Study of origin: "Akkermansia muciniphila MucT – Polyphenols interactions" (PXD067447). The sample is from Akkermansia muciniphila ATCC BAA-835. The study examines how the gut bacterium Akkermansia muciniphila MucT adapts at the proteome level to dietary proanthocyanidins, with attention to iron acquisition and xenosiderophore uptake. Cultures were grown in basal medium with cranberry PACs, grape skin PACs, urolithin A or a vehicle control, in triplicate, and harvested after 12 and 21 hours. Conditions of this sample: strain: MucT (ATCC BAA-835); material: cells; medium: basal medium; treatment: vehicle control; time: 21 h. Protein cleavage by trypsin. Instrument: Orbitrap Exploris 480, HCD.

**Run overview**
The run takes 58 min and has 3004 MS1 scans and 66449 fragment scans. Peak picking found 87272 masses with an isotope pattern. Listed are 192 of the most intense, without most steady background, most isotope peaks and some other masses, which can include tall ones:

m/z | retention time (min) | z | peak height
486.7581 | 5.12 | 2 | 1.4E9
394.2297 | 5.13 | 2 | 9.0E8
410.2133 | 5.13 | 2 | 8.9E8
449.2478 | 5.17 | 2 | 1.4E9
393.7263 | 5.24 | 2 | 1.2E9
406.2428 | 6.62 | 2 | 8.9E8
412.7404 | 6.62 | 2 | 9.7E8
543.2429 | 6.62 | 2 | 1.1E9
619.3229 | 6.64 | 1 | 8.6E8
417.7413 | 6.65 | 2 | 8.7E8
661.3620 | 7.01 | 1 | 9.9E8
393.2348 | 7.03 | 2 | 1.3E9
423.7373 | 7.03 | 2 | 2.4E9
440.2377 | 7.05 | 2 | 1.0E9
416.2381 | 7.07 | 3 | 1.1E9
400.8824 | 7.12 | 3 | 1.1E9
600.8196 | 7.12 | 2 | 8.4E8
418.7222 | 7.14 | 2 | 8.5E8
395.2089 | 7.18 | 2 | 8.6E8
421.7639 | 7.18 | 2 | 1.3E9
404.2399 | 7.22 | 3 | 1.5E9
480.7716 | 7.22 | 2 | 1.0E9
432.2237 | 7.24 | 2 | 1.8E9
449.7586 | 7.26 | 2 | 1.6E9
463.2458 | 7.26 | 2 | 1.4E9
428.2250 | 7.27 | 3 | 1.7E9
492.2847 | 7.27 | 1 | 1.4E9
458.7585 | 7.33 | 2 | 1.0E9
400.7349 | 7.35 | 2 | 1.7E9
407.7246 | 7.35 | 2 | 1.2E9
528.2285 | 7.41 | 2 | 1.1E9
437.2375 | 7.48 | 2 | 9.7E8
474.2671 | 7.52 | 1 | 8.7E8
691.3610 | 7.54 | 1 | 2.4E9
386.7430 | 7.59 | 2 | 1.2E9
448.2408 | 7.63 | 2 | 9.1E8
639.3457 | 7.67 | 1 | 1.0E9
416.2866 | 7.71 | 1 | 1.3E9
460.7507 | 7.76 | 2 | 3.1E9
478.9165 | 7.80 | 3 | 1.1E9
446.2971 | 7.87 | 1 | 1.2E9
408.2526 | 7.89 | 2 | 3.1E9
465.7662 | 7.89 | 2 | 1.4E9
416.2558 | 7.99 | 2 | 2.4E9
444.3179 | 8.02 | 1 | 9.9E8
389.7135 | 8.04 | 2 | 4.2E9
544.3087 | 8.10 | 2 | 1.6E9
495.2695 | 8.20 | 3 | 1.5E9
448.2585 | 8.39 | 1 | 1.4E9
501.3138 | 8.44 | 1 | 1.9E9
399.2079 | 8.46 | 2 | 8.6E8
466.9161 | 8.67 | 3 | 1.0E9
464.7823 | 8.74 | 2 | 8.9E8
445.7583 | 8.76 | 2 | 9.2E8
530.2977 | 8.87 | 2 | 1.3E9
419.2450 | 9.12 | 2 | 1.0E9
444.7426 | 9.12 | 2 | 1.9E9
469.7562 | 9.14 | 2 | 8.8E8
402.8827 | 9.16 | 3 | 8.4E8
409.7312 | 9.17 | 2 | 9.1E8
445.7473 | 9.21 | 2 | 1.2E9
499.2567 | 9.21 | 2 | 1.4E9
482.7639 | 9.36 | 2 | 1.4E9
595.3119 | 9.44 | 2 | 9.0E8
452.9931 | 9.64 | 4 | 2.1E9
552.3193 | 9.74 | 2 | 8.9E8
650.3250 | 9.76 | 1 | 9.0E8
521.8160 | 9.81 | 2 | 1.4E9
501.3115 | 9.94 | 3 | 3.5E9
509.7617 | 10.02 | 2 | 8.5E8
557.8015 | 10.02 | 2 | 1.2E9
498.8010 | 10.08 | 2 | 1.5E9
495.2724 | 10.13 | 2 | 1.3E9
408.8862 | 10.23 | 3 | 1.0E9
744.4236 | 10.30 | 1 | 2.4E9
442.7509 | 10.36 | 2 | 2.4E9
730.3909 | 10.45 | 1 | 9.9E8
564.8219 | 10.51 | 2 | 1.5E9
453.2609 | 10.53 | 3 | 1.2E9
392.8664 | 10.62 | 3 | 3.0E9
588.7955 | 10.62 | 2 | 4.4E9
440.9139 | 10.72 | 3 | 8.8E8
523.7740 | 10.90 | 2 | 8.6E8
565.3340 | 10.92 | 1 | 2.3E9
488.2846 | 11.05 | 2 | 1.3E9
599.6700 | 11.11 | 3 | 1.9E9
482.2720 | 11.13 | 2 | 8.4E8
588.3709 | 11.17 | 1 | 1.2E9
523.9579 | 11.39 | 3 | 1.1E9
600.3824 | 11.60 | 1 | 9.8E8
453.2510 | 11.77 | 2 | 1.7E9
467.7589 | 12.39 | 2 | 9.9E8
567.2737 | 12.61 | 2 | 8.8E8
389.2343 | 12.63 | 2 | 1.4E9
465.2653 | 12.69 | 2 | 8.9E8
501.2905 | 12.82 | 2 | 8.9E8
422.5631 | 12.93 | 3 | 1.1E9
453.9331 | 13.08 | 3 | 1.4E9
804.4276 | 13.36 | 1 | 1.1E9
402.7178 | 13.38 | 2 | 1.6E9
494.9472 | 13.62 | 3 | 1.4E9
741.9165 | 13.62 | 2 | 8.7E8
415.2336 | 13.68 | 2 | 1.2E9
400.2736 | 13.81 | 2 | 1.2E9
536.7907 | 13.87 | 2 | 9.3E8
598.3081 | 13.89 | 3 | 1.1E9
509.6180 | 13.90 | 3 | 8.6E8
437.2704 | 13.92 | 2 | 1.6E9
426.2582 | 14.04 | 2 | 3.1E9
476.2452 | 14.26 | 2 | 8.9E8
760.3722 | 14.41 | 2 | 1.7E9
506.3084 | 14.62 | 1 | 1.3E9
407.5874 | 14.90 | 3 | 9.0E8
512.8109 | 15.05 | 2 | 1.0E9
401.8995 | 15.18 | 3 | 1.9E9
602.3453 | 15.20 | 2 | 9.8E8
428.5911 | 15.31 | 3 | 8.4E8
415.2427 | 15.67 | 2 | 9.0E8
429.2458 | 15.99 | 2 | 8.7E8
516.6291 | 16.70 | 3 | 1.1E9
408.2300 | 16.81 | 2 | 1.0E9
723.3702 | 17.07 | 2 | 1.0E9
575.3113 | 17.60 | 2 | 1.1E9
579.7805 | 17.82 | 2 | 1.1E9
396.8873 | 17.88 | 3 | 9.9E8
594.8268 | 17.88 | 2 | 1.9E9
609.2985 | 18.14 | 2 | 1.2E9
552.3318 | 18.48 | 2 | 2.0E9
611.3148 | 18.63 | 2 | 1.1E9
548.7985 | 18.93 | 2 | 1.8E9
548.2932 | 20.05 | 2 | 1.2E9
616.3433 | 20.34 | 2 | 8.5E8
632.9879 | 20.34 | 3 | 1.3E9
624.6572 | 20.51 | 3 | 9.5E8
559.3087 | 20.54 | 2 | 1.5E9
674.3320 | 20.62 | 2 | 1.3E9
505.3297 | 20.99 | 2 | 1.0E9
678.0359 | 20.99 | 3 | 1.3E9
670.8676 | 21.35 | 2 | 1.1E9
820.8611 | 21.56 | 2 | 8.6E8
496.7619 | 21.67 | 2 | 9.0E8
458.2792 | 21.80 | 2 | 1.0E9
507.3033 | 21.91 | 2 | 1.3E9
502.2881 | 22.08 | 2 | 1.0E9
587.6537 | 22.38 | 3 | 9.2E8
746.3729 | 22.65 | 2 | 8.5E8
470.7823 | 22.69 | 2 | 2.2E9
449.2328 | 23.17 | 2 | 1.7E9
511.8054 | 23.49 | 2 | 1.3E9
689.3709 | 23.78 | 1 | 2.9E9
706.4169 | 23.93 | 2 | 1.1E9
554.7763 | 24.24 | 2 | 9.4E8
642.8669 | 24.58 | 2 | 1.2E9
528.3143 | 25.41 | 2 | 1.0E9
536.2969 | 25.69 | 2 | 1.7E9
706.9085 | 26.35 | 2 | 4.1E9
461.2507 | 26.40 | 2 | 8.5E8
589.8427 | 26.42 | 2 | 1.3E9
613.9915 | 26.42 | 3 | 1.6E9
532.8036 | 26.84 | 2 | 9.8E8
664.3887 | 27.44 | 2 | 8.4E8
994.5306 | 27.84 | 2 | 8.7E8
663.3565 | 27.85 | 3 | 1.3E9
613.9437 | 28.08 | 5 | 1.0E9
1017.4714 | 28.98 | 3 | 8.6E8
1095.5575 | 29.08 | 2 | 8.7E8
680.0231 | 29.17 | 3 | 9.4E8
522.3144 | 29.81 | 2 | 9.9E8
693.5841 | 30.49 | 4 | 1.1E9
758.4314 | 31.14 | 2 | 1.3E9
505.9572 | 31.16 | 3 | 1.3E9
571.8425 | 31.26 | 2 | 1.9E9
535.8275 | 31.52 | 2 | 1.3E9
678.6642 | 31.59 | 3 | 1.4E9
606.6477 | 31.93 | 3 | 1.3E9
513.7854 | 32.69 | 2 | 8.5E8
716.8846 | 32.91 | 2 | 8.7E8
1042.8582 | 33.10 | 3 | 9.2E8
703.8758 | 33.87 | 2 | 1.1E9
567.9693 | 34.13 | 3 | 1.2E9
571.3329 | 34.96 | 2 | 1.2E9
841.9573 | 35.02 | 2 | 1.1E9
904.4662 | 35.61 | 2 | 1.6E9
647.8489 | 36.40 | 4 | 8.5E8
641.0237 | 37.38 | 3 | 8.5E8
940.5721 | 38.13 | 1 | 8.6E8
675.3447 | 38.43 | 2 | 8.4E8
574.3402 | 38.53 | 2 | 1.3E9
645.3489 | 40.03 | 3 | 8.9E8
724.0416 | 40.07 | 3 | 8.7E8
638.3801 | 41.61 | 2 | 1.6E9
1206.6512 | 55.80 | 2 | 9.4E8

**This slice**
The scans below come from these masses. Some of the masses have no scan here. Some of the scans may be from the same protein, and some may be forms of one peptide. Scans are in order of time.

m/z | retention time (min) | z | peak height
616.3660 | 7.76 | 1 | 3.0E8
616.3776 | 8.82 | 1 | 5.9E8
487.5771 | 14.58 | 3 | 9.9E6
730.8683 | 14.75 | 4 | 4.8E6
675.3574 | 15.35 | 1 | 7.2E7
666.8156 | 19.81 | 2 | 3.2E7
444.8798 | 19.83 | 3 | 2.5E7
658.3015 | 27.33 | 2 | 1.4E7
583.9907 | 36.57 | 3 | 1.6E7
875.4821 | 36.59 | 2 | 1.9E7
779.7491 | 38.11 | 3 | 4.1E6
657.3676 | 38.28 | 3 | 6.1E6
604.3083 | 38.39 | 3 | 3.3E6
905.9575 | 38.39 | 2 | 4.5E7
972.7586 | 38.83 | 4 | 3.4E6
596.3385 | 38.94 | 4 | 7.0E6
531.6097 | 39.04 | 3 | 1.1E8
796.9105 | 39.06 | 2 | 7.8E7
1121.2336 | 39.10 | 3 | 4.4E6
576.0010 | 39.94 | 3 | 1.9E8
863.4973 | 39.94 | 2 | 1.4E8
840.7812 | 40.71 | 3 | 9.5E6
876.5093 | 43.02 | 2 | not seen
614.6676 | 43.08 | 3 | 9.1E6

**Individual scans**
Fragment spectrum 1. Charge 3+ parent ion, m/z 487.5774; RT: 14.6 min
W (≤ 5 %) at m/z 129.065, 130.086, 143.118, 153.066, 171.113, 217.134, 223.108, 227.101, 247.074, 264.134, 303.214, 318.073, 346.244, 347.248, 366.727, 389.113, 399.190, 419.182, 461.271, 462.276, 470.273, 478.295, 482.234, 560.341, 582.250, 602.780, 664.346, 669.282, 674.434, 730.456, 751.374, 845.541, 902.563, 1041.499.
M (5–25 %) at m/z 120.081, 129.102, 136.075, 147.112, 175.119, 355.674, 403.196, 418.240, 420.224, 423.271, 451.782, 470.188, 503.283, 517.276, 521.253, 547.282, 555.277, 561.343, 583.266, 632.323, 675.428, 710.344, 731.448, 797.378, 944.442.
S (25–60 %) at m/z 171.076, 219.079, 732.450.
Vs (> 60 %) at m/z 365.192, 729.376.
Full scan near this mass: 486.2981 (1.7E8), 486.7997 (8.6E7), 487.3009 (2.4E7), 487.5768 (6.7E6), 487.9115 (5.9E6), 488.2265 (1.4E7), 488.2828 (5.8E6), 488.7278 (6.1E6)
Likeliest peptide: KQYPFSYEDRK
Certainty: very high
From: Acetolactate synthase (Amuc_1650, B2UM25)
Matched peaks: 147.112 -> y(1) +K, 303.214 -> y(2) +R, 418.240 -> y(3) +D, 547.282 -> y(4) +E, 710.344 -> y(5) +Y, 355.674 -> y(5)++, 797.378 -> y(6) +S, 399.190 -> y(6)++, 944.442 -> y(7) +F, 1041.499 -> y(8) +P, 521.253 -> y(8)++, 602.780 -> y(9)++ +Y, 420.224 -> b(3) +KQY, 517.276 -> b(4) +P, 664.346 -> b(5) +F, 751.374 -> b(6) +S, 129.102 -> y(1)-H2O, 130.086 -> y(1)-NH3, 120.081 -> b(2)-H2O++, 403.196 -> b(3)-NH3, 136.075 -> immonium Y

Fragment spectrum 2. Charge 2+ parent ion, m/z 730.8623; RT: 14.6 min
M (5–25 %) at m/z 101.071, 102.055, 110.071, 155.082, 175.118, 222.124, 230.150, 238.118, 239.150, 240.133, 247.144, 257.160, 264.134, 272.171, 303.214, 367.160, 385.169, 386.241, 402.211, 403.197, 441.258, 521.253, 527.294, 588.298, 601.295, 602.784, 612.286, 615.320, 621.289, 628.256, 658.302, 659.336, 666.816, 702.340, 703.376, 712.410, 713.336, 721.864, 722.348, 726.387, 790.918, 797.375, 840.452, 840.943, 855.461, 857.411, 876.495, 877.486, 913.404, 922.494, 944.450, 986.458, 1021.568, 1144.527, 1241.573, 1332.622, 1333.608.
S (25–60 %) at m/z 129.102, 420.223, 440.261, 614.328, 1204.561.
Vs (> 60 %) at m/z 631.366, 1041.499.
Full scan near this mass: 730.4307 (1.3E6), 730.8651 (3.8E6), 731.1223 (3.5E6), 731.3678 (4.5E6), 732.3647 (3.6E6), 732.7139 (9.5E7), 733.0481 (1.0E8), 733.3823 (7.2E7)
The same neutral mass as scan 1, at another charge and at about the same time. Shared peaks include that scan's b(3), y(2), y(6), y(7), y(8), y(8)++ and y(9)++.
Likeliest peptide: KQYPFSYEDRK
Certainty: very high
From: Acetolactate synthase (Amuc_1650, B2UM25)
Matched peaks: 303.214 -> y(2) +RK, 797.375 -> y(6), 944.450 -> y(7) +F, 1041.499 -> y(8) +P, 521.253 -> y(8)++, 1204.561 -> y(9) +Y, 602.784 -> y(9)++, 1332.622 -> y(10) +Q, 666.816 -> y(10)++, 257.160 -> b(2) +KQ, 420.223 -> b(3) +Y, 129.102 -> y(1)-H2O, 658.302 -> y(10)-NH3++, 239.150 -> b(2)-H2O, 240.133 -> b(2)-NH3, 402.211 -> b(3)-H2O, 403.197 -> b(3)-NH3, 722.348 -> prec-NH3++, 101.071 -> immonium Q, 102.055 -> immonium E
Probably co-isolated: TKSAAEAPVKPQTAAEVPGTEQDSSPAPR/4 at m/z 730.87, with 175.118 -> y(1), 230.150 -> b(2), 272.171 -> y(2), 440.261 -> y(4), 527.294 -> y(5), 588.298 -> b(6), 614.328 -> y(6), 659.336 -> b(7), 855.461 -> b(9), 857.411 -> y(8), 986.458 -> y(9), 1144.527 -> y(11), 1241.573 -> y(12)

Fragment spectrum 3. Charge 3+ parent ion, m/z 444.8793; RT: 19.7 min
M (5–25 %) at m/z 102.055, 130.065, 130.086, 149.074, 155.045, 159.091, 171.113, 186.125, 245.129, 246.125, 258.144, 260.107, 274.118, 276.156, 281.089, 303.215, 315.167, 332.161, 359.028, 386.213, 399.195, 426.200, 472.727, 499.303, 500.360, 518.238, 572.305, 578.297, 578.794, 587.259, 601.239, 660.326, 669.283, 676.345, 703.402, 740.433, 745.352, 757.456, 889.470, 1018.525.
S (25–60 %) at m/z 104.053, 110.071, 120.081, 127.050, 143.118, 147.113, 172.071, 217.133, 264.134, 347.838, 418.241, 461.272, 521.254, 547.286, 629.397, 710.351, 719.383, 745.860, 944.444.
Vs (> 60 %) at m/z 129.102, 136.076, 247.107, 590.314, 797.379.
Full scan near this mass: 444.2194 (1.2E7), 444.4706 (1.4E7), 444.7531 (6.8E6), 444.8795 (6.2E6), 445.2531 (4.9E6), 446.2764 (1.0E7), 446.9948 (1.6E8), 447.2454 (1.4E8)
Compared with scan 2, this peptide measures about 128.09 Da lighter. The peaks in common include that scan's y(2), y(6), y(7) and y(8)++.
Likeliest peptide: QYPFSYEDRK
Certainty: very high
From: Acetolactate synthase (Amuc_1650, B2UM25)
Matched peaks: 147.113 -> y(1) +K, 303.215 -> y(2) +R, 418.241 -> y(3) +D, 547.286 -> y(4) +E, 710.351 -> y(5) +Y, 797.379 -> y(6) +S, 399.195 -> y(6)++, 944.444 -> y(7) +F, 472.727 -> y(7)++, 521.254 -> y(8)++ +P, 347.838 -> y(8)+++, 129.102 -> y(1)-H2O, 130.086 -> y(1)-NH3, 274.118 -> b(2)-H2O, 518.238 -> b(4)-H2O, 264.134 -> a(2), 332.161 -> internal PFS, 102.055 -> immonium E, 120.081 -> immonium F, 136.076 -> immonium Y
Probably co-isolated: LGNGNYHEWIEGKEK/4 at m/z 444.22, with 171.113 -> b(2), 276.156 -> y(2), 461.272 -> y(4), 590.314 -> y(5), 703.402 -> y(6), 1018.525 -> y(8)

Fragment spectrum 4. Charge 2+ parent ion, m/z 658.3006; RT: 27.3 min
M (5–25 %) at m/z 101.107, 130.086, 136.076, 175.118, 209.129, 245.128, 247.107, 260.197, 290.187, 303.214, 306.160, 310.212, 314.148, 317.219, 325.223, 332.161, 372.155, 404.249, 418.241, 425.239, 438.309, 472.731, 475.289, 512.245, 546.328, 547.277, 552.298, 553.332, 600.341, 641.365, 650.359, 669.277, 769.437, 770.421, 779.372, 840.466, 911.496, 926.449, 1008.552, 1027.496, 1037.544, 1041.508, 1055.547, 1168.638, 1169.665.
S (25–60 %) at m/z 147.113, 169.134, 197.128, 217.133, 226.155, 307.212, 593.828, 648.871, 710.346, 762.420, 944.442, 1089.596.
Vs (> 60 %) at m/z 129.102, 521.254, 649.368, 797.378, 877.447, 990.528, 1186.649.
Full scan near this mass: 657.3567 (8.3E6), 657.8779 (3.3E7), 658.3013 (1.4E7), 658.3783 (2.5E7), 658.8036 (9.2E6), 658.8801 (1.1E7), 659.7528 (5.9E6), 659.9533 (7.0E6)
Compared with scan 3, the neutral mass is about 17.03 Da lighter. Shared peaks include scan 3's y(2), y(3), y(4), y(5), y(6), y(7), y(7)++ and y(8)++.
Likeliest peptide: [Gln->pyro-Glu]-QYPFSYEDRK
Certainty: very high
From: Acetolactate synthase (Amuc_1650, B2UM25)
Matched peaks: 147.113 -> y(1) +K, 303.214 -> y(2) +R, 418.241 -> y(3) +D, 547.277 -> y(4) +E, 710.346 -> y(5) +Y, 797.378 -> y(6) +S, 944.442 -> y(7) +F, 472.731 -> y(7)++, 1041.508 -> y(8) +P, 521.254 -> y(8)++, 372.155 -> b(3) +[Gln->pyro-Glu]-QYP, 129.102 -> y(1)-H2O, 130.086 -> y(1)-NH3, 779.372 -> y(6)-H2O, 512.245 -> y(8)-H2O++, 247.107 -> a(2), 314.148 -> internal PFS-H2O, 332.161 -> internal PFS, 101.107 -> immonium K, 136.076 -> immonium Y
Probably co-isolated: KPVLDCIAASGLK/2 at m/z 657.88, with 226.155 -> b(2), 260.197 -> y(2), 317.219 -> y(3), 325.223 -> b(3), 404.249 -> y(4), 438.309 -> b(4), 475.289 -> y(5), 546.328 -> y(6), 553.332 -> b(5), 762.420 -> y(8), 840.466 -> b(8), 877.447 -> y(9), 911.496 -> b(9), 990.528 -> y(10), 1089.596 -> y(11), 1168.638 -> b(12), 1186.649 -> y(12)

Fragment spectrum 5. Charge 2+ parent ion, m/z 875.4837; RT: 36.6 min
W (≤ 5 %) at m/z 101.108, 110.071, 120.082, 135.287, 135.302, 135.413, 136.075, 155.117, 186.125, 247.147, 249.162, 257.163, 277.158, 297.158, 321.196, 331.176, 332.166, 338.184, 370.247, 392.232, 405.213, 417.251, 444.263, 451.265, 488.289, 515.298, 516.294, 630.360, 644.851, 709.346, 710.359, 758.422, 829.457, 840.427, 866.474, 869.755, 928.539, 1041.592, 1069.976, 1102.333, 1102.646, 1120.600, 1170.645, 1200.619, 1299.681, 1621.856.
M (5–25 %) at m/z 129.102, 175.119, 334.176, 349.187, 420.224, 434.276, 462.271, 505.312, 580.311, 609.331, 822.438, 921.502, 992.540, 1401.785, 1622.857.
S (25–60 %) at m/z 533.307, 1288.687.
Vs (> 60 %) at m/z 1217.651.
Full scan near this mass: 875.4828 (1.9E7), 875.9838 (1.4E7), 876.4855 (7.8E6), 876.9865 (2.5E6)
Likeliest peptide: KGYIAPQAVIEELYR
Certainty: very high
From: Acetolactate synthase (Amuc_1650, B2UM25)
Matched peaks: 175.119 -> y(1) +R, 338.184 -> y(2) +Y, 451.265 -> y(3) +L, 580.311 -> y(4) +E, 709.346 -> y(5) +E, 822.438 -> y(6) +I, 921.502 -> y(7) +V, 992.540 -> y(8) +A, 1120.600 -> y(9) +Q, 1217.651 -> y(10) +P, 609.331 -> y(10)++, 1288.687 -> y(11) +A, 644.851 -> y(11)++, 1401.785 -> y(12) +I, 1621.856 -> y(14) +GY, 186.125 -> b(2) +KG, 349.187 -> b(3) +Y, 462.271 -> b(4) +I, 533.307 -> b(5) +A, 630.360 -> b(6) +P, 758.422 -> b(7) +Q, 829.457 -> b(8) +A, 928.539 -> b(9) +V, 1041.592 -> b(10) +I, 1170.645 -> b(11) +E, 1299.681 -> b(12) +E, 1200.619 -> y(10)-NH3, 331.176 -> b(3)-H2O, 332.166 -> b(3)-NH3, 444.263 -> b(4)-H2O, 515.298 -> b(5)-H2O, 101.108 -> a(1), 321.196 -> a(3), 434.276 -> a(4), 505.312 -> a(5), 866.474 -> prec-H2O++, 297.158 -> internal APQ, 334.176 -> internal GYI, 405.213 -> internal GYIA, 136.075 -> immonium Y, 1622.857 -> y(14) isotope

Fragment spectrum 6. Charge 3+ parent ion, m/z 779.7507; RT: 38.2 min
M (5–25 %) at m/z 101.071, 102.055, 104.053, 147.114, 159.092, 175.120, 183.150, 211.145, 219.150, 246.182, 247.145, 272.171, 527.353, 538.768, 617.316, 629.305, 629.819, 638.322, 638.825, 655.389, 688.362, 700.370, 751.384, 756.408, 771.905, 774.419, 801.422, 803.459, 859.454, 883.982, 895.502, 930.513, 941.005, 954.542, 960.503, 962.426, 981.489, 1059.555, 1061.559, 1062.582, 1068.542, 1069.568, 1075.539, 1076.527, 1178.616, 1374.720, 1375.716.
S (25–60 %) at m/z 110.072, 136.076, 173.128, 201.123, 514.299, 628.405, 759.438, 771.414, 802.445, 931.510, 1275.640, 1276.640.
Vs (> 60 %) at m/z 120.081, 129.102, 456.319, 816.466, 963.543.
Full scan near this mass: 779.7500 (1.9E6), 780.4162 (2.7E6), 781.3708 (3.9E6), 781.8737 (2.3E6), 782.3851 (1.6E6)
Likeliest peptide: SLIGRGAFQETDVFGMTAPIVK
Certainty: very high
From: Acetolactate synthase (Amuc_1650, B2UM25)
Matched peaks: 147.114 -> y(1) +K, 246.182 -> y(2) +V, 456.319 -> y(4) +PI, 527.353 -> y(5) +A, 628.405 -> y(6) +T, 759.438 -> y(7) +M, 816.466 -> y(8) +G, 963.543 -> y(9) +F, 1062.582 -> y(10) +V, 201.123 -> b(2) +SL, 655.389 -> b(7), 802.445 -> b(8) +F, 930.513 -> b(9) +Q, 1059.555 -> b(10) +E, 1275.640 -> b(12) +TD, 638.322 -> b(12)++, 1374.720 -> b(13) +V, 129.102 -> y(1)-H2O, 629.305 -> b(12)-H2O++, 629.819 -> b(12)-NH3++, 981.489 -> b(19)-NH3++, 173.128 -> a(2), 183.150 -> internal PI-CO, 211.145 -> internal PI, 219.150 -> internal VF-CO, 247.145 -> internal VF, 101.071 -> immonium Q, 102.055 -> immonium E, 104.053 -> immonium M, 120.081 -> immonium F, 638.825 -> b(12)++ isotope, 931.510 -> b(9) isotope, 1276.640 -> b(12) isotope, 1375.716 -> b(13) isotope

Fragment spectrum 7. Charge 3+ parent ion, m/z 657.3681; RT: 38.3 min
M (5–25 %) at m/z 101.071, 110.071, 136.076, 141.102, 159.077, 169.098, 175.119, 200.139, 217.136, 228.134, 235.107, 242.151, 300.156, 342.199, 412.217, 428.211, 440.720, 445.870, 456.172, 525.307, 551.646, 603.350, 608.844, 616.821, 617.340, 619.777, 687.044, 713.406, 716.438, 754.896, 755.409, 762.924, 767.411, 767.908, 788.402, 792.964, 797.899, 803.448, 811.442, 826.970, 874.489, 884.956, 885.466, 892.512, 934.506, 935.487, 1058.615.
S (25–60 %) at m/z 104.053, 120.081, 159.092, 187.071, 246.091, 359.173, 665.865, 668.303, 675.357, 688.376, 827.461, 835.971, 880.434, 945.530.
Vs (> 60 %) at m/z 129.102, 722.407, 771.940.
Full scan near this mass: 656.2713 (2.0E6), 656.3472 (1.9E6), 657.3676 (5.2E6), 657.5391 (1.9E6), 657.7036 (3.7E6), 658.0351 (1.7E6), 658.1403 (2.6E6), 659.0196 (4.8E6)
Likeliest peptide: DALQVLNSALAAKGWERK
Certainty: very high
From: Acetolactate synthase (Amuc_1650, B2UM25)
Matched peaks: 675.357 -> y(5), 803.448 -> y(6) +K, 874.489 -> y(7) +A, 945.530 -> y(8) +A, 1058.615 -> y(9) +L, 608.844 -> y(11)++ +SA, 665.865 -> y(12)++ +N, 722.407 -> y(13)++ +L, 771.940 -> y(14)++ +V, 835.971 -> y(15)++ +Q, 892.512 -> y(16)++ +L, 187.071 -> b(2) +DA, 300.156 -> b(3) +L, 428.211 -> b(4) +Q, 129.102 -> y(1)-H2O, 713.406 -> y(13)-H2O++, 826.970 -> y(15)-H2O++, 827.461 -> y(15)-NH3++, 159.077 -> a(2), 200.139 -> internal AK, 228.134 -> internal QV, 242.151 -> internal LQ, 101.071 -> immonium Q, 159.092 -> immonium W

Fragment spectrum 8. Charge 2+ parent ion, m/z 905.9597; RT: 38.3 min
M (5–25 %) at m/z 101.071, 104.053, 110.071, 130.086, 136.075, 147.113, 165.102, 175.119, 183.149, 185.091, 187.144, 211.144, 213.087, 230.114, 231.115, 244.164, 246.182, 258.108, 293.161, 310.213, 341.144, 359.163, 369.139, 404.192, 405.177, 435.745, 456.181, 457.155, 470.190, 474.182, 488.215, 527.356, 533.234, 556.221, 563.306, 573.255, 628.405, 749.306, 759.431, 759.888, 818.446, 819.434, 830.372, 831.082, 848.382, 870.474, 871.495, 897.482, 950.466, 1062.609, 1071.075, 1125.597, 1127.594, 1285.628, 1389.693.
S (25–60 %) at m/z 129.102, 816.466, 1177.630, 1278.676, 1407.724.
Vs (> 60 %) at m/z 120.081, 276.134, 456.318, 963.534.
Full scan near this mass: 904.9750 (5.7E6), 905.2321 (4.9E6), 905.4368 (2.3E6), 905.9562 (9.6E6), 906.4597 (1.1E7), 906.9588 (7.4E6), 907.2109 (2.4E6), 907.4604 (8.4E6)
Against scan 6, this peptide measures about 526.33 Da lighter. Recurring here: scan 6's y(1), y(2), y(4), y(5), y(6), y(8) and y(9). Shifted by that mass: that scan's b(9) to 404.192 (b(4) here), b(10) to 533.234 (b(5) here), b(12) to 749.306 (b(7) here), b(13) to 848.382 (b(8) here).
Likeliest peptide: GAFQETDVFGMTAPIVK
Certainty: very high
From: Acetolactate synthase (Amuc_1650, B2UM25)
Matched peaks: 147.113 -> y(1) +K, 246.182 -> y(2) +V, 456.318 -> y(4) +PI, 527.356 -> y(5) +A, 628.405 -> y(6) +T, 816.466 -> y(8) +GM, 963.534 -> y(9) +F, 1062.609 -> y(10) +V, 1177.630 -> y(11) +D, 1278.676 -> y(12) +T, 1407.724 -> y(13) +E, 276.134 -> b(3) +GAF, 404.192 -> b(4) +Q, 533.234 -> b(5) +E, 749.306 -> b(7) +TD, 848.382 -> b(8) +V, 129.102 -> y(1)-H2O, 130.086 -> y(1)-NH3, 830.372 -> b(8)-H2O, 101.071 -> a(2), 183.149 -> internal PI-CO, 211.144 -> internal PI, 230.114 -> internal QE-CO, 258.108 -> internal QE, 310.213 -> internal PIV, 405.177 -> internal FQE, 474.182 -> internal QETD, 104.053 -> immonium M, 120.081 -> immonium F

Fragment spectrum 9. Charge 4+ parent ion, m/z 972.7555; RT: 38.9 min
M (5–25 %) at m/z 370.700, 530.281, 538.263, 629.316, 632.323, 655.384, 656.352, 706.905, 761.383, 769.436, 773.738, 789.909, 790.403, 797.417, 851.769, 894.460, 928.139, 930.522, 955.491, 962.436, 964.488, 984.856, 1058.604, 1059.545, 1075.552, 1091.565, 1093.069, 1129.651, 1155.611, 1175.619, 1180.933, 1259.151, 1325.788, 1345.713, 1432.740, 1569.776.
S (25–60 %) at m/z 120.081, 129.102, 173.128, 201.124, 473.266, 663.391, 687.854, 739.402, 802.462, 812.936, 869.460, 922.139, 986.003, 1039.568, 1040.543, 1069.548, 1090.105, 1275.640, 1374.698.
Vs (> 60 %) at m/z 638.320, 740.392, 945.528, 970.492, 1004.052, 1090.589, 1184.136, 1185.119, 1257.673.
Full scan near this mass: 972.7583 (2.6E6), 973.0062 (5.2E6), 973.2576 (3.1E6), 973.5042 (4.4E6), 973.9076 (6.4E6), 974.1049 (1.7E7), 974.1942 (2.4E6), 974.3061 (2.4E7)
Compared with scan 6, the neutral mass is about 1550.76 Da heavier. Recurring here: that scan's b(2), b(7), b(8), b(9), b(10), b(12), b(12)++ and b(13).
Likeliest peptide: SLIGRGAFQETDVFGMTAPIVKHSYLVTEPEELPR
Certainty: very high
From: Acetolactate synthase (Amuc_1650, B2UM25)
Matched peaks: 740.392 -> y(6), 370.700 -> y(6)++, 970.492 -> y(8) +TE, 1069.548 -> y(9) +V, 1345.713 -> y(11) +YL, 1432.740 -> y(12) +S, 1569.776 -> y(13) +H, 1004.052 -> y(17)++, 1039.568 -> y(18)++ +A, 1090.105 -> y(19)++ +T, 1155.611 -> y(20)++ +M, 1184.136 -> y(21)++ +G, 1257.673 -> y(22)++ +F, 894.460 -> y(32)++++, 201.124 -> b(2) +SL, 655.384 -> b(7), 802.462 -> b(8) +F, 930.522 -> b(9) +Q, 1059.545 -> b(10) +E, 530.281 -> b(10)++, 1275.640 -> b(12) +TD, 638.320 -> b(12)++, 1374.698 -> b(13) +V, 687.854 -> b(13)++, 761.383 -> b(14)++ +F, 789.909 -> b(15)++ +G, 773.738 -> b(22)+++, 1175.619 -> y(21)-NH3++, 629.316 -> b(12)-H2O++, 173.128 -> a(2), 120.081 -> immonium F

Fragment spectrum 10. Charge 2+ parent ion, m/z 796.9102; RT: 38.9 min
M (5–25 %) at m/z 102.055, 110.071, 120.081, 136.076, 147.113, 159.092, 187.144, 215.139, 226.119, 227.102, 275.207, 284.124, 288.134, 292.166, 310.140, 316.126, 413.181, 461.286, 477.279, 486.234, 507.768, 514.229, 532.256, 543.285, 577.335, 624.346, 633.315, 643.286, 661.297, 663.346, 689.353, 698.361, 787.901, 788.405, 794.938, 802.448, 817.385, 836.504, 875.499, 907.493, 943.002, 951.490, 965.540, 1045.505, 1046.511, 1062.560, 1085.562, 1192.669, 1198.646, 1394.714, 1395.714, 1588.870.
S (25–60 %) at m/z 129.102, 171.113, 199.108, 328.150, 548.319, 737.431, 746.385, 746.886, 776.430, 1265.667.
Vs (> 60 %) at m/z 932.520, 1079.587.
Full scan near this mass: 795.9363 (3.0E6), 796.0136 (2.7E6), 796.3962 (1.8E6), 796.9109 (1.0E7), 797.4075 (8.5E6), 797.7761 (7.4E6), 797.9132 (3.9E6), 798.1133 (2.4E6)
Likeliest peptide: TPEWFGVIDSWKK
Certainty: very high
From: Acetolactate synthase (Amuc_1650, B2UM25)
Matched peaks: 147.113 -> y(1) +K, 275.207 -> y(2) +K, 461.286 -> y(3) +W, 548.319 -> y(4) +S, 663.346 -> y(5) +D, 776.430 -> y(6) +I, 875.499 -> y(7) +V, 932.520 -> y(8) +G, 1079.587 -> y(9) +F, 1265.667 -> y(10) +W, 1394.714 -> y(11) +E, 746.385 -> y(12)++ +P, 199.108 -> b(2) +TP, 328.150 -> b(3) +E, 514.229 -> b(4) +W, 661.297 -> b(5) +F, 817.385 -> b(7) +GV, 1045.505 -> b(9) +ID, 129.102 -> y(1)-H2O, 1062.560 -> y(9)-NH3, 310.140 -> b(3)-H2O, 643.286 -> b(5)-H2O, 171.113 -> a(2), 486.234 -> a(4), 787.901 -> prec-H2O++, 227.102 -> internal PE, 288.134 -> internal EW-CO, 316.126 -> internal EW, 413.181 -> internal PEW, 102.055 -> immonium E, 120.081 -> immonium F, 159.092 -> immonium W, 746.886 -> y(12)++ isotope, 1046.511 -> b(9) isotope, 1395.714 -> y(11) isotope
Probably co-isolated: LTYKAPQPDAIINEVIFSSRK/3 at m/z 797.44, with 215.139 -> b(2), 477.279 -> y(4), 577.335 -> b(5), 624.346 -> y(5), 737.431 -> y(6), 802.448 -> b(7), 836.504 -> y(7), 965.540 -> y(8), 1085.562 -> b(10), 1192.669 -> y(10), 1198.646 -> b(11), 1588.870 -> y(14)

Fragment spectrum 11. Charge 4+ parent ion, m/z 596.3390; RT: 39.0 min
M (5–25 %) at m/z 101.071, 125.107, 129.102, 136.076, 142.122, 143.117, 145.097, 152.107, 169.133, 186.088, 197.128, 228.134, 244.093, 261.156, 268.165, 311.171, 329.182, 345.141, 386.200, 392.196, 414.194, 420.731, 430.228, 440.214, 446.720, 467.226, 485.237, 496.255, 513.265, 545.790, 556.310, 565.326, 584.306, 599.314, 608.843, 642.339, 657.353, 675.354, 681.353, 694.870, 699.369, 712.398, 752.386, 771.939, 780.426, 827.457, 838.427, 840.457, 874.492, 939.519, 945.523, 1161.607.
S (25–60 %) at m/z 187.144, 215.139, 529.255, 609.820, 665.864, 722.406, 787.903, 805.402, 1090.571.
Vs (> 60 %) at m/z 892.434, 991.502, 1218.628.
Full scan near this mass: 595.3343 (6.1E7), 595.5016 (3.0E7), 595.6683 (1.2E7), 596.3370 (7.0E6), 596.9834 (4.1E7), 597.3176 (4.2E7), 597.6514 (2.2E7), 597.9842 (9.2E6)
Compared with scan 7, this peptide measures about 412.24 Da heavier. The peaks in common include scan 7's y(5), y(7), y(8), y(11)++, y(12)++, y(13)++ and y(14)++. Shifted by that mass: that scan's b(2) to 599.314 (b(6) here), b(3) to 712.398 (b(7) here), b(4) to 840.457 (b(8) here).
Likeliest peptide: ANVKDALQVLNSALAAKGWERK
Certainty: very high
From: Acetolactate synthase (Amuc_1650, B2UM25)
Matched peaks: 675.354 -> y(5), 874.492 -> y(7) +AK, 945.523 -> y(8) +A, 565.326 -> y(10)++ +AL, 608.843 -> y(11)++ +S, 665.864 -> y(12)++ +N, 722.406 -> y(13)++ +L, 771.939 -> y(14)++ +V, 186.088 -> b(2) +AN, 599.314 -> b(6), 712.398 -> b(7) +L, 840.457 -> b(8) +Q, 420.731 -> b(8)++, 939.519 -> b(9) +V, 129.102 -> y(1)-H2O, 827.457 -> y(15)-NH3++, 386.200 -> internal LNSA, 101.071 -> immonium Q
Probably co-isolated: LTADGIGAVVSYIHMGGK/3 at m/z 596.98, with 215.139 -> b(2), 261.156 -> y(3), 392.196 -> y(4), 529.255 -> y(5), 642.339 -> y(6), 699.369 -> b(8), 805.402 -> y(7), 892.434 -> y(8), 991.502 -> y(9), 1090.571 -> y(10), 1161.607 -> y(11), 1218.628 -> y(12)

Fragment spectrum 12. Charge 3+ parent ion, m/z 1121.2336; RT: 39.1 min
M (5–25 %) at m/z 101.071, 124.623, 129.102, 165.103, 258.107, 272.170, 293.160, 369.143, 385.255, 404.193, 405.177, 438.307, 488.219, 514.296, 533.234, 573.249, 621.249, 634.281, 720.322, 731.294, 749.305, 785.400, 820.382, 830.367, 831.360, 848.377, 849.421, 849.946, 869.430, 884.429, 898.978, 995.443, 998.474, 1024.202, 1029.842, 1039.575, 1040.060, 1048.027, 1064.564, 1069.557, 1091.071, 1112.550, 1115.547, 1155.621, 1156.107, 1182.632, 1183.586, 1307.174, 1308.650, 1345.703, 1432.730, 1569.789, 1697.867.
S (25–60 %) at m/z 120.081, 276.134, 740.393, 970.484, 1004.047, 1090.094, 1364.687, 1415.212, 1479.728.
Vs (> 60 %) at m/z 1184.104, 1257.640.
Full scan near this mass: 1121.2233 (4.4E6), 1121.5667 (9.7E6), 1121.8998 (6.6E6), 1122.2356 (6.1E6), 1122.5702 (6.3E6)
Compared with scan 9, this peptide measures about 526.31 Da lighter. Recurring here: scan 9's y(9), y(11), y(12), y(13), y(17)++, y(18)++, y(19)++ and y(20)++. Moved by the same mass: scan 9's b(10) to 533.234 (b(5) here), b(13) to 848.377 (b(8) here).
Likeliest peptide: GAFQETDVFGMTAPIVKHSYLVTEPEELPR
Certainty: very high
From: Acetolactate synthase (Amuc_1650, B2UM25)
Matched peaks: 272.170 -> y(2) +PR, 385.255 -> y(3) +L, 514.296 -> y(4) +E, 740.393 -> y(6) +PE, 869.430 -> y(7) +E, 970.484 -> y(8) +T, 1069.557 -> y(9) +V, 1182.632 -> y(10) +L, 1345.703 -> y(11) +Y, 1432.730 -> y(12) +S, 1569.789 -> y(13) +H, 785.400 -> y(13)++, 1697.867 -> y(14) +K, 898.978 -> y(15)++ +V, 1004.047 -> y(17)++ +PI, 1039.575 -> y(18)++ +A, 1090.094 -> y(19)++ +T, 1155.621 -> y(20)++ +M, 1184.104 -> y(21)++ +G, 1257.640 -> y(22)++ +F, 1307.174 -> y(23)++ +V, 1364.687 -> y(24)++ +D, 1415.212 -> y(25)++ +T, 1479.728 -> y(26)++ +E, 276.134 -> b(3) +GAF, 404.193 -> b(4) +Q, 533.234 -> b(5) +E, 634.281 -> b(6) +T, 749.305 -> b(7) +D, 848.377 -> b(8) +V, 995.443 -> b(9) +F, 731.294 -> b(7)-H2O, 830.367 -> b(8)-H2O, 831.360 -> b(8)-NH3, 101.071 -> a(2), 820.382 -> a(8), 1115.547 -> prec-NH3+++, 258.107 -> internal QE, 405.177 -> internal FQE, 438.307 -> internal PIVK, 120.081 -> immonium F

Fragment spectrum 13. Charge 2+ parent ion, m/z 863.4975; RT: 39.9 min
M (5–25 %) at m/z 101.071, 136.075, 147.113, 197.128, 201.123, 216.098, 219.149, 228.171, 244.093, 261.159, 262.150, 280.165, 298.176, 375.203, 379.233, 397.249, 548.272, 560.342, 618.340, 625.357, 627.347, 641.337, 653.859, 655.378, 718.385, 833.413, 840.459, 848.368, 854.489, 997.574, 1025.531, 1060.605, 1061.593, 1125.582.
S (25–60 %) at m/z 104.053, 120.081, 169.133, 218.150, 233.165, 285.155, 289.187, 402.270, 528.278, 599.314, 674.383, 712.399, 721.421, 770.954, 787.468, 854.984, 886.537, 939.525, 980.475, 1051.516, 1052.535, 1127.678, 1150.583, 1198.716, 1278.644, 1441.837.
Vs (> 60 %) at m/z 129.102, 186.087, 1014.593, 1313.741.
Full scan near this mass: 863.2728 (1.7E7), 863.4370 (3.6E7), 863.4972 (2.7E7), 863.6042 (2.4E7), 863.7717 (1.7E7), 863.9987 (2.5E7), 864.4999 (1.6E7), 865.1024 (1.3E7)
Against scan 11, this peptide measures about 656.35 Da lighter. The peaks in common include scan 11's b(2), b(6), b(7), b(8) and b(9). Shifted by that mass: scan 11's y(7) to 218.150 (y(2) here).
Likeliest peptide: ANVKDALQVLNSALAAK
Certainty: very high
From: Acetolactate synthase (Amuc_1650, B2UM25)
Matched peaks: 147.113 -> y(1) +K, 218.150 -> y(2) +A, 289.187 -> y(3) +A, 402.270 -> y(4) +L, 560.342 -> y(6) +SA, 674.383 -> y(7) +N, 787.468 -> y(8) +L, 886.537 -> y(9) +V, 1014.593 -> y(10) +Q, 1127.678 -> y(11) +L, 1198.716 -> y(12) +A, 1313.741 -> y(13) +D, 1441.837 -> y(14) +K, 721.421 -> y(14)++, 770.954 -> y(15)++ +V, 186.087 -> b(2) +AN, 285.155 -> b(3) +V, 528.278 -> b(5) +KD, 599.314 -> b(6) +A, 712.399 -> b(7) +L, 840.459 -> b(8) +Q, 939.525 -> b(9) +V, 627.347 -> b(12)++ +LNS, 129.102 -> y(1)-H2O, 201.123 -> y(2)-NH3, 997.574 -> y(10)-NH3, 618.340 -> b(12)-H2O++, 653.859 -> b(13)-H2O++, 854.489 -> prec-H2O++, 854.984 -> prec-NH3++, 228.171 -> internal VK, 101.071 -> immonium Q

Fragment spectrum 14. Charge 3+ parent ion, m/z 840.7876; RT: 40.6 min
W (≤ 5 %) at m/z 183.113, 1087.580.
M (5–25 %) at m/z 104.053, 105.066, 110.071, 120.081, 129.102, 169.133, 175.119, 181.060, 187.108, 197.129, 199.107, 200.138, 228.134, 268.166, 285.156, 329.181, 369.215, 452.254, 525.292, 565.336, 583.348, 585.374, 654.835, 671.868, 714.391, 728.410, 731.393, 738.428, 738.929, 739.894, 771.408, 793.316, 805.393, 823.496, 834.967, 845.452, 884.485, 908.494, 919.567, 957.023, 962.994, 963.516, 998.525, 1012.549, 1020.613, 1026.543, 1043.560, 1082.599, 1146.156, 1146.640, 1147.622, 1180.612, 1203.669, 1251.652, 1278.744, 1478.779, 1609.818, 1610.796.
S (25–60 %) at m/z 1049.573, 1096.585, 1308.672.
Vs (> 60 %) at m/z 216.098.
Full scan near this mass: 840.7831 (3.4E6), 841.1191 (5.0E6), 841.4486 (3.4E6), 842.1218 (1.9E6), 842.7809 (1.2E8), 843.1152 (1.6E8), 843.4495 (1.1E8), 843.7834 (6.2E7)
Likeliest peptide: SQIPVATTLMGIGAMPETHPLSLR
Certainty: high
From: Acetolactate synthase (Amuc_1650, B2UM25)
Matched peaks: 175.119 -> y(1) +R, 585.374 -> y(5), 1049.573 -> y(9), 525.292 -> y(9)++, 1180.612 -> y(10) +M, 1251.652 -> y(11) +A, 1308.672 -> y(12) +G, 654.835 -> y(12)++, 1478.779 -> y(14) +GI, 739.894 -> y(14)++, 1609.818 -> y(15) +M, 962.994 -> y(18)++ +TTL, 998.525 -> y(19)++ +A, 1096.585 -> y(21)++ +PV, 731.393 -> y(21)+++, 216.098 -> b(2) +SQ, 329.181 -> b(3) +I, 1087.580 -> y(21)-H2O++, 169.133 -> internal PV-CO, 197.129 -> internal PV, 228.134 -> internal GIG, 268.166 -> internal PVA, 369.215 -> internal PVAT, 583.348 -> internal PVATTL, 104.053 -> immonium M, 110.071 -> immonium H

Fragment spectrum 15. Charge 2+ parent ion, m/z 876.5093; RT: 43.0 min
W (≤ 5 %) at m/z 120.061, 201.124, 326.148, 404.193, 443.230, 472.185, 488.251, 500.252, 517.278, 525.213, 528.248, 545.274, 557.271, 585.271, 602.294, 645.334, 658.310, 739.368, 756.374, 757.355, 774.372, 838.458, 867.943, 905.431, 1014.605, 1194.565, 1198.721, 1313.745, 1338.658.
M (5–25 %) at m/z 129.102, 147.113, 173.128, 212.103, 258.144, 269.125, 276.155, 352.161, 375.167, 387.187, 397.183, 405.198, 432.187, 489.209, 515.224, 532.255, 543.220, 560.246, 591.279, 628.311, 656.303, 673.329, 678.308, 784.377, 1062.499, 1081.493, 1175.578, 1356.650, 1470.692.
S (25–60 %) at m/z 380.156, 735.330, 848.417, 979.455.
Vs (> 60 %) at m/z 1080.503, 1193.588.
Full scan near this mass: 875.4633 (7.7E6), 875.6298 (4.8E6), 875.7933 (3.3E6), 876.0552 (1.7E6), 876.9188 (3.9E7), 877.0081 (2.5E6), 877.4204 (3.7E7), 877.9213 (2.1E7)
Likeliest peptide: unassigned

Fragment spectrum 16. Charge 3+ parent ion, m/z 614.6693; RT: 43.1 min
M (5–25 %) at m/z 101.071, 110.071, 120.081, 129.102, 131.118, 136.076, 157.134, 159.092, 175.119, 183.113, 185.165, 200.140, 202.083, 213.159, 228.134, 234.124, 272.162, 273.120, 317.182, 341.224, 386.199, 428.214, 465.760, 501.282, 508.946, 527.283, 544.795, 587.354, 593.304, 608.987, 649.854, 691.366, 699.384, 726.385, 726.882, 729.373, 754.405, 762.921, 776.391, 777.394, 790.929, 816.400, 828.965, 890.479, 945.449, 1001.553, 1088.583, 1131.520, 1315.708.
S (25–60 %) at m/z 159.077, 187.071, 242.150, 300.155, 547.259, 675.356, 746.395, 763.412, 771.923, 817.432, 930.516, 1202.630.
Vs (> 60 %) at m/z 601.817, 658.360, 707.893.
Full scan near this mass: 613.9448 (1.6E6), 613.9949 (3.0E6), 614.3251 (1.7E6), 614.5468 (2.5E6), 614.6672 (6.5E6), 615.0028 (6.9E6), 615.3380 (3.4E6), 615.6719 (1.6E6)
Against scan 7, this peptide measures about 128.10 Da lighter. Recurring here: scan 7's b(2), b(3) and b(4). Shifted by that mass: that scan's y(5) to 547.259 (y(4) here), y(6) to 675.356 (y(5) here), y(7) to 746.395 (y(6) here), y(8) to 817.432 (y(7) here), y(9) to 930.516 (y(8) here).
Likeliest peptide: DALQVLNSALAAKGWER
Certainty: very high
From: Acetolactate synthase (Amuc_1650, B2UM25)
Matched peaks: 175.119 -> y(1) +R, 547.259 -> y(4) +GWE, 675.356 -> y(5) +K, 746.395 -> y(6) +A, 817.432 -> y(7) +A, 930.516 -> y(8) +L, 465.760 -> y(8)++, 1001.553 -> y(9) +A, 501.282 -> y(9)++, 1088.583 -> y(10) +S, 544.795 -> y(10)++, 1202.630 -> y(11) +N, 601.817 -> y(11)++, 1315.708 -> y(12) +L, 658.360 -> y(12)++, 707.893 -> y(13)++ +V, 771.923 -> y(14)++ +Q, 187.071 -> b(2) +DA, 300.155 -> b(3) +L, 428.214 -> b(4) +Q, 527.283 -> b(5) +V, 754.405 -> b(7) +LN, 729.373 -> y(6)-NH3, 593.304 -> y(11)-NH3++, 699.384 -> y(13)-NH3++, 762.921 -> y(14)-H2O++, 763.412 -> y(14)-NH3++, 159.077 -> a(2), 272.162 -> a(3), 608.987 -> prec-NH3+++, 185.165 -> internal VL-CO, 200.140 -> internal AK, 202.083 -> internal NS, 213.159 -> internal VL, 228.134 -> internal QV, 242.150 -> internal LQ, 273.120 -> internal NSA, 101.071 -> immonium Q, 159.092 -> immonium W

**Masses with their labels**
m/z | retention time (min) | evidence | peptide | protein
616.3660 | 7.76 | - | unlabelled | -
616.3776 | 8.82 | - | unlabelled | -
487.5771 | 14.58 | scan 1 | KQYPFSYEDRK | Acetolactate synthase (B2UM25)
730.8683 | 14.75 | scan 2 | KQYPFSYEDRK | Acetolactate synthase (B2UM25)
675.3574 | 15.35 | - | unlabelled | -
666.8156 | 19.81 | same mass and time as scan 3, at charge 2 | QYPFSYEDRK | Acetolactate synthase (B2UM25)
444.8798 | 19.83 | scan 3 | QYPFSYEDRK | Acetolactate synthase (B2UM25)
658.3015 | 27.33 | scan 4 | [Gln->pyro-Glu]-QYPFSYEDRK | Acetolactate synthase (B2UM25)
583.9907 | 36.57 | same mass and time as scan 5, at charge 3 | KGYIAPQAVIEELYR | Acetolactate synthase (B2UM25)
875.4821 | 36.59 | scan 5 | KGYIAPQAVIEELYR | Acetolactate synthase (B2UM25)
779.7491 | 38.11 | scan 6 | SLIGRGAFQETDVFGMTAPIVK | Acetolactate synthase (B2UM25)
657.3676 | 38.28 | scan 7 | DALQVLNSALAAKGWERK | Acetolactate synthase (B2UM25)
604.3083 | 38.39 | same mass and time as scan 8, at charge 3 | GAFQETDVFGMTAPIVK | Acetolactate synthase (B2UM25)
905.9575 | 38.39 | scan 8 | GAFQETDVFGMTAPIVK | Acetolactate synthase (B2UM25)
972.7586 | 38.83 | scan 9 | SLIGRGAFQETDVFGMTAPIVKHSYLVTEPEELPR | Acetolactate synthase (B2UM25)
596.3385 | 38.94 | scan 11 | ANVKDALQVLNSALAAKGWERK | Acetolactate synthase (B2UM25)
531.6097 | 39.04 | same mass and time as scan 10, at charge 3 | TPEWFGVIDSWKK | Acetolactate synthase (B2UM25)
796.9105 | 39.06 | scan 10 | TPEWFGVIDSWKK | Acetolactate synthase (B2UM25)
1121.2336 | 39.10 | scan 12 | GAFQETDVFGMTAPIVKHSYLVTEPEELPR | Acetolactate synthase (B2UM25)
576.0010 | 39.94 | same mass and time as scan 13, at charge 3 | ANVKDALQVLNSALAAK | Acetolactate synthase (B2UM25)
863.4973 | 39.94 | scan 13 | ANVKDALQVLNSALAAK | Acetolactate synthase (B2UM25)
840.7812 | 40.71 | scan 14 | SQIPVATTLMGIGAMPETHPLSLR | Acetolactate synthase (B2UM25)
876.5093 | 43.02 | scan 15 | unlabelled | -
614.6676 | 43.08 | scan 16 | DALQVLNSALAAKGWER | Acetolactate synthase (B2UM25)

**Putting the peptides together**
- Scans 1, 2, 3, 4, 5, 6, 7, 8, 9, 10, 11, 12, 13, 14 and 16: 13 peptides of Acetolactate synthase (Amuc_1650, B2UM25). These scans cover residues 118-152, 243-266, 332-353 and 360-396 of its 617 residues.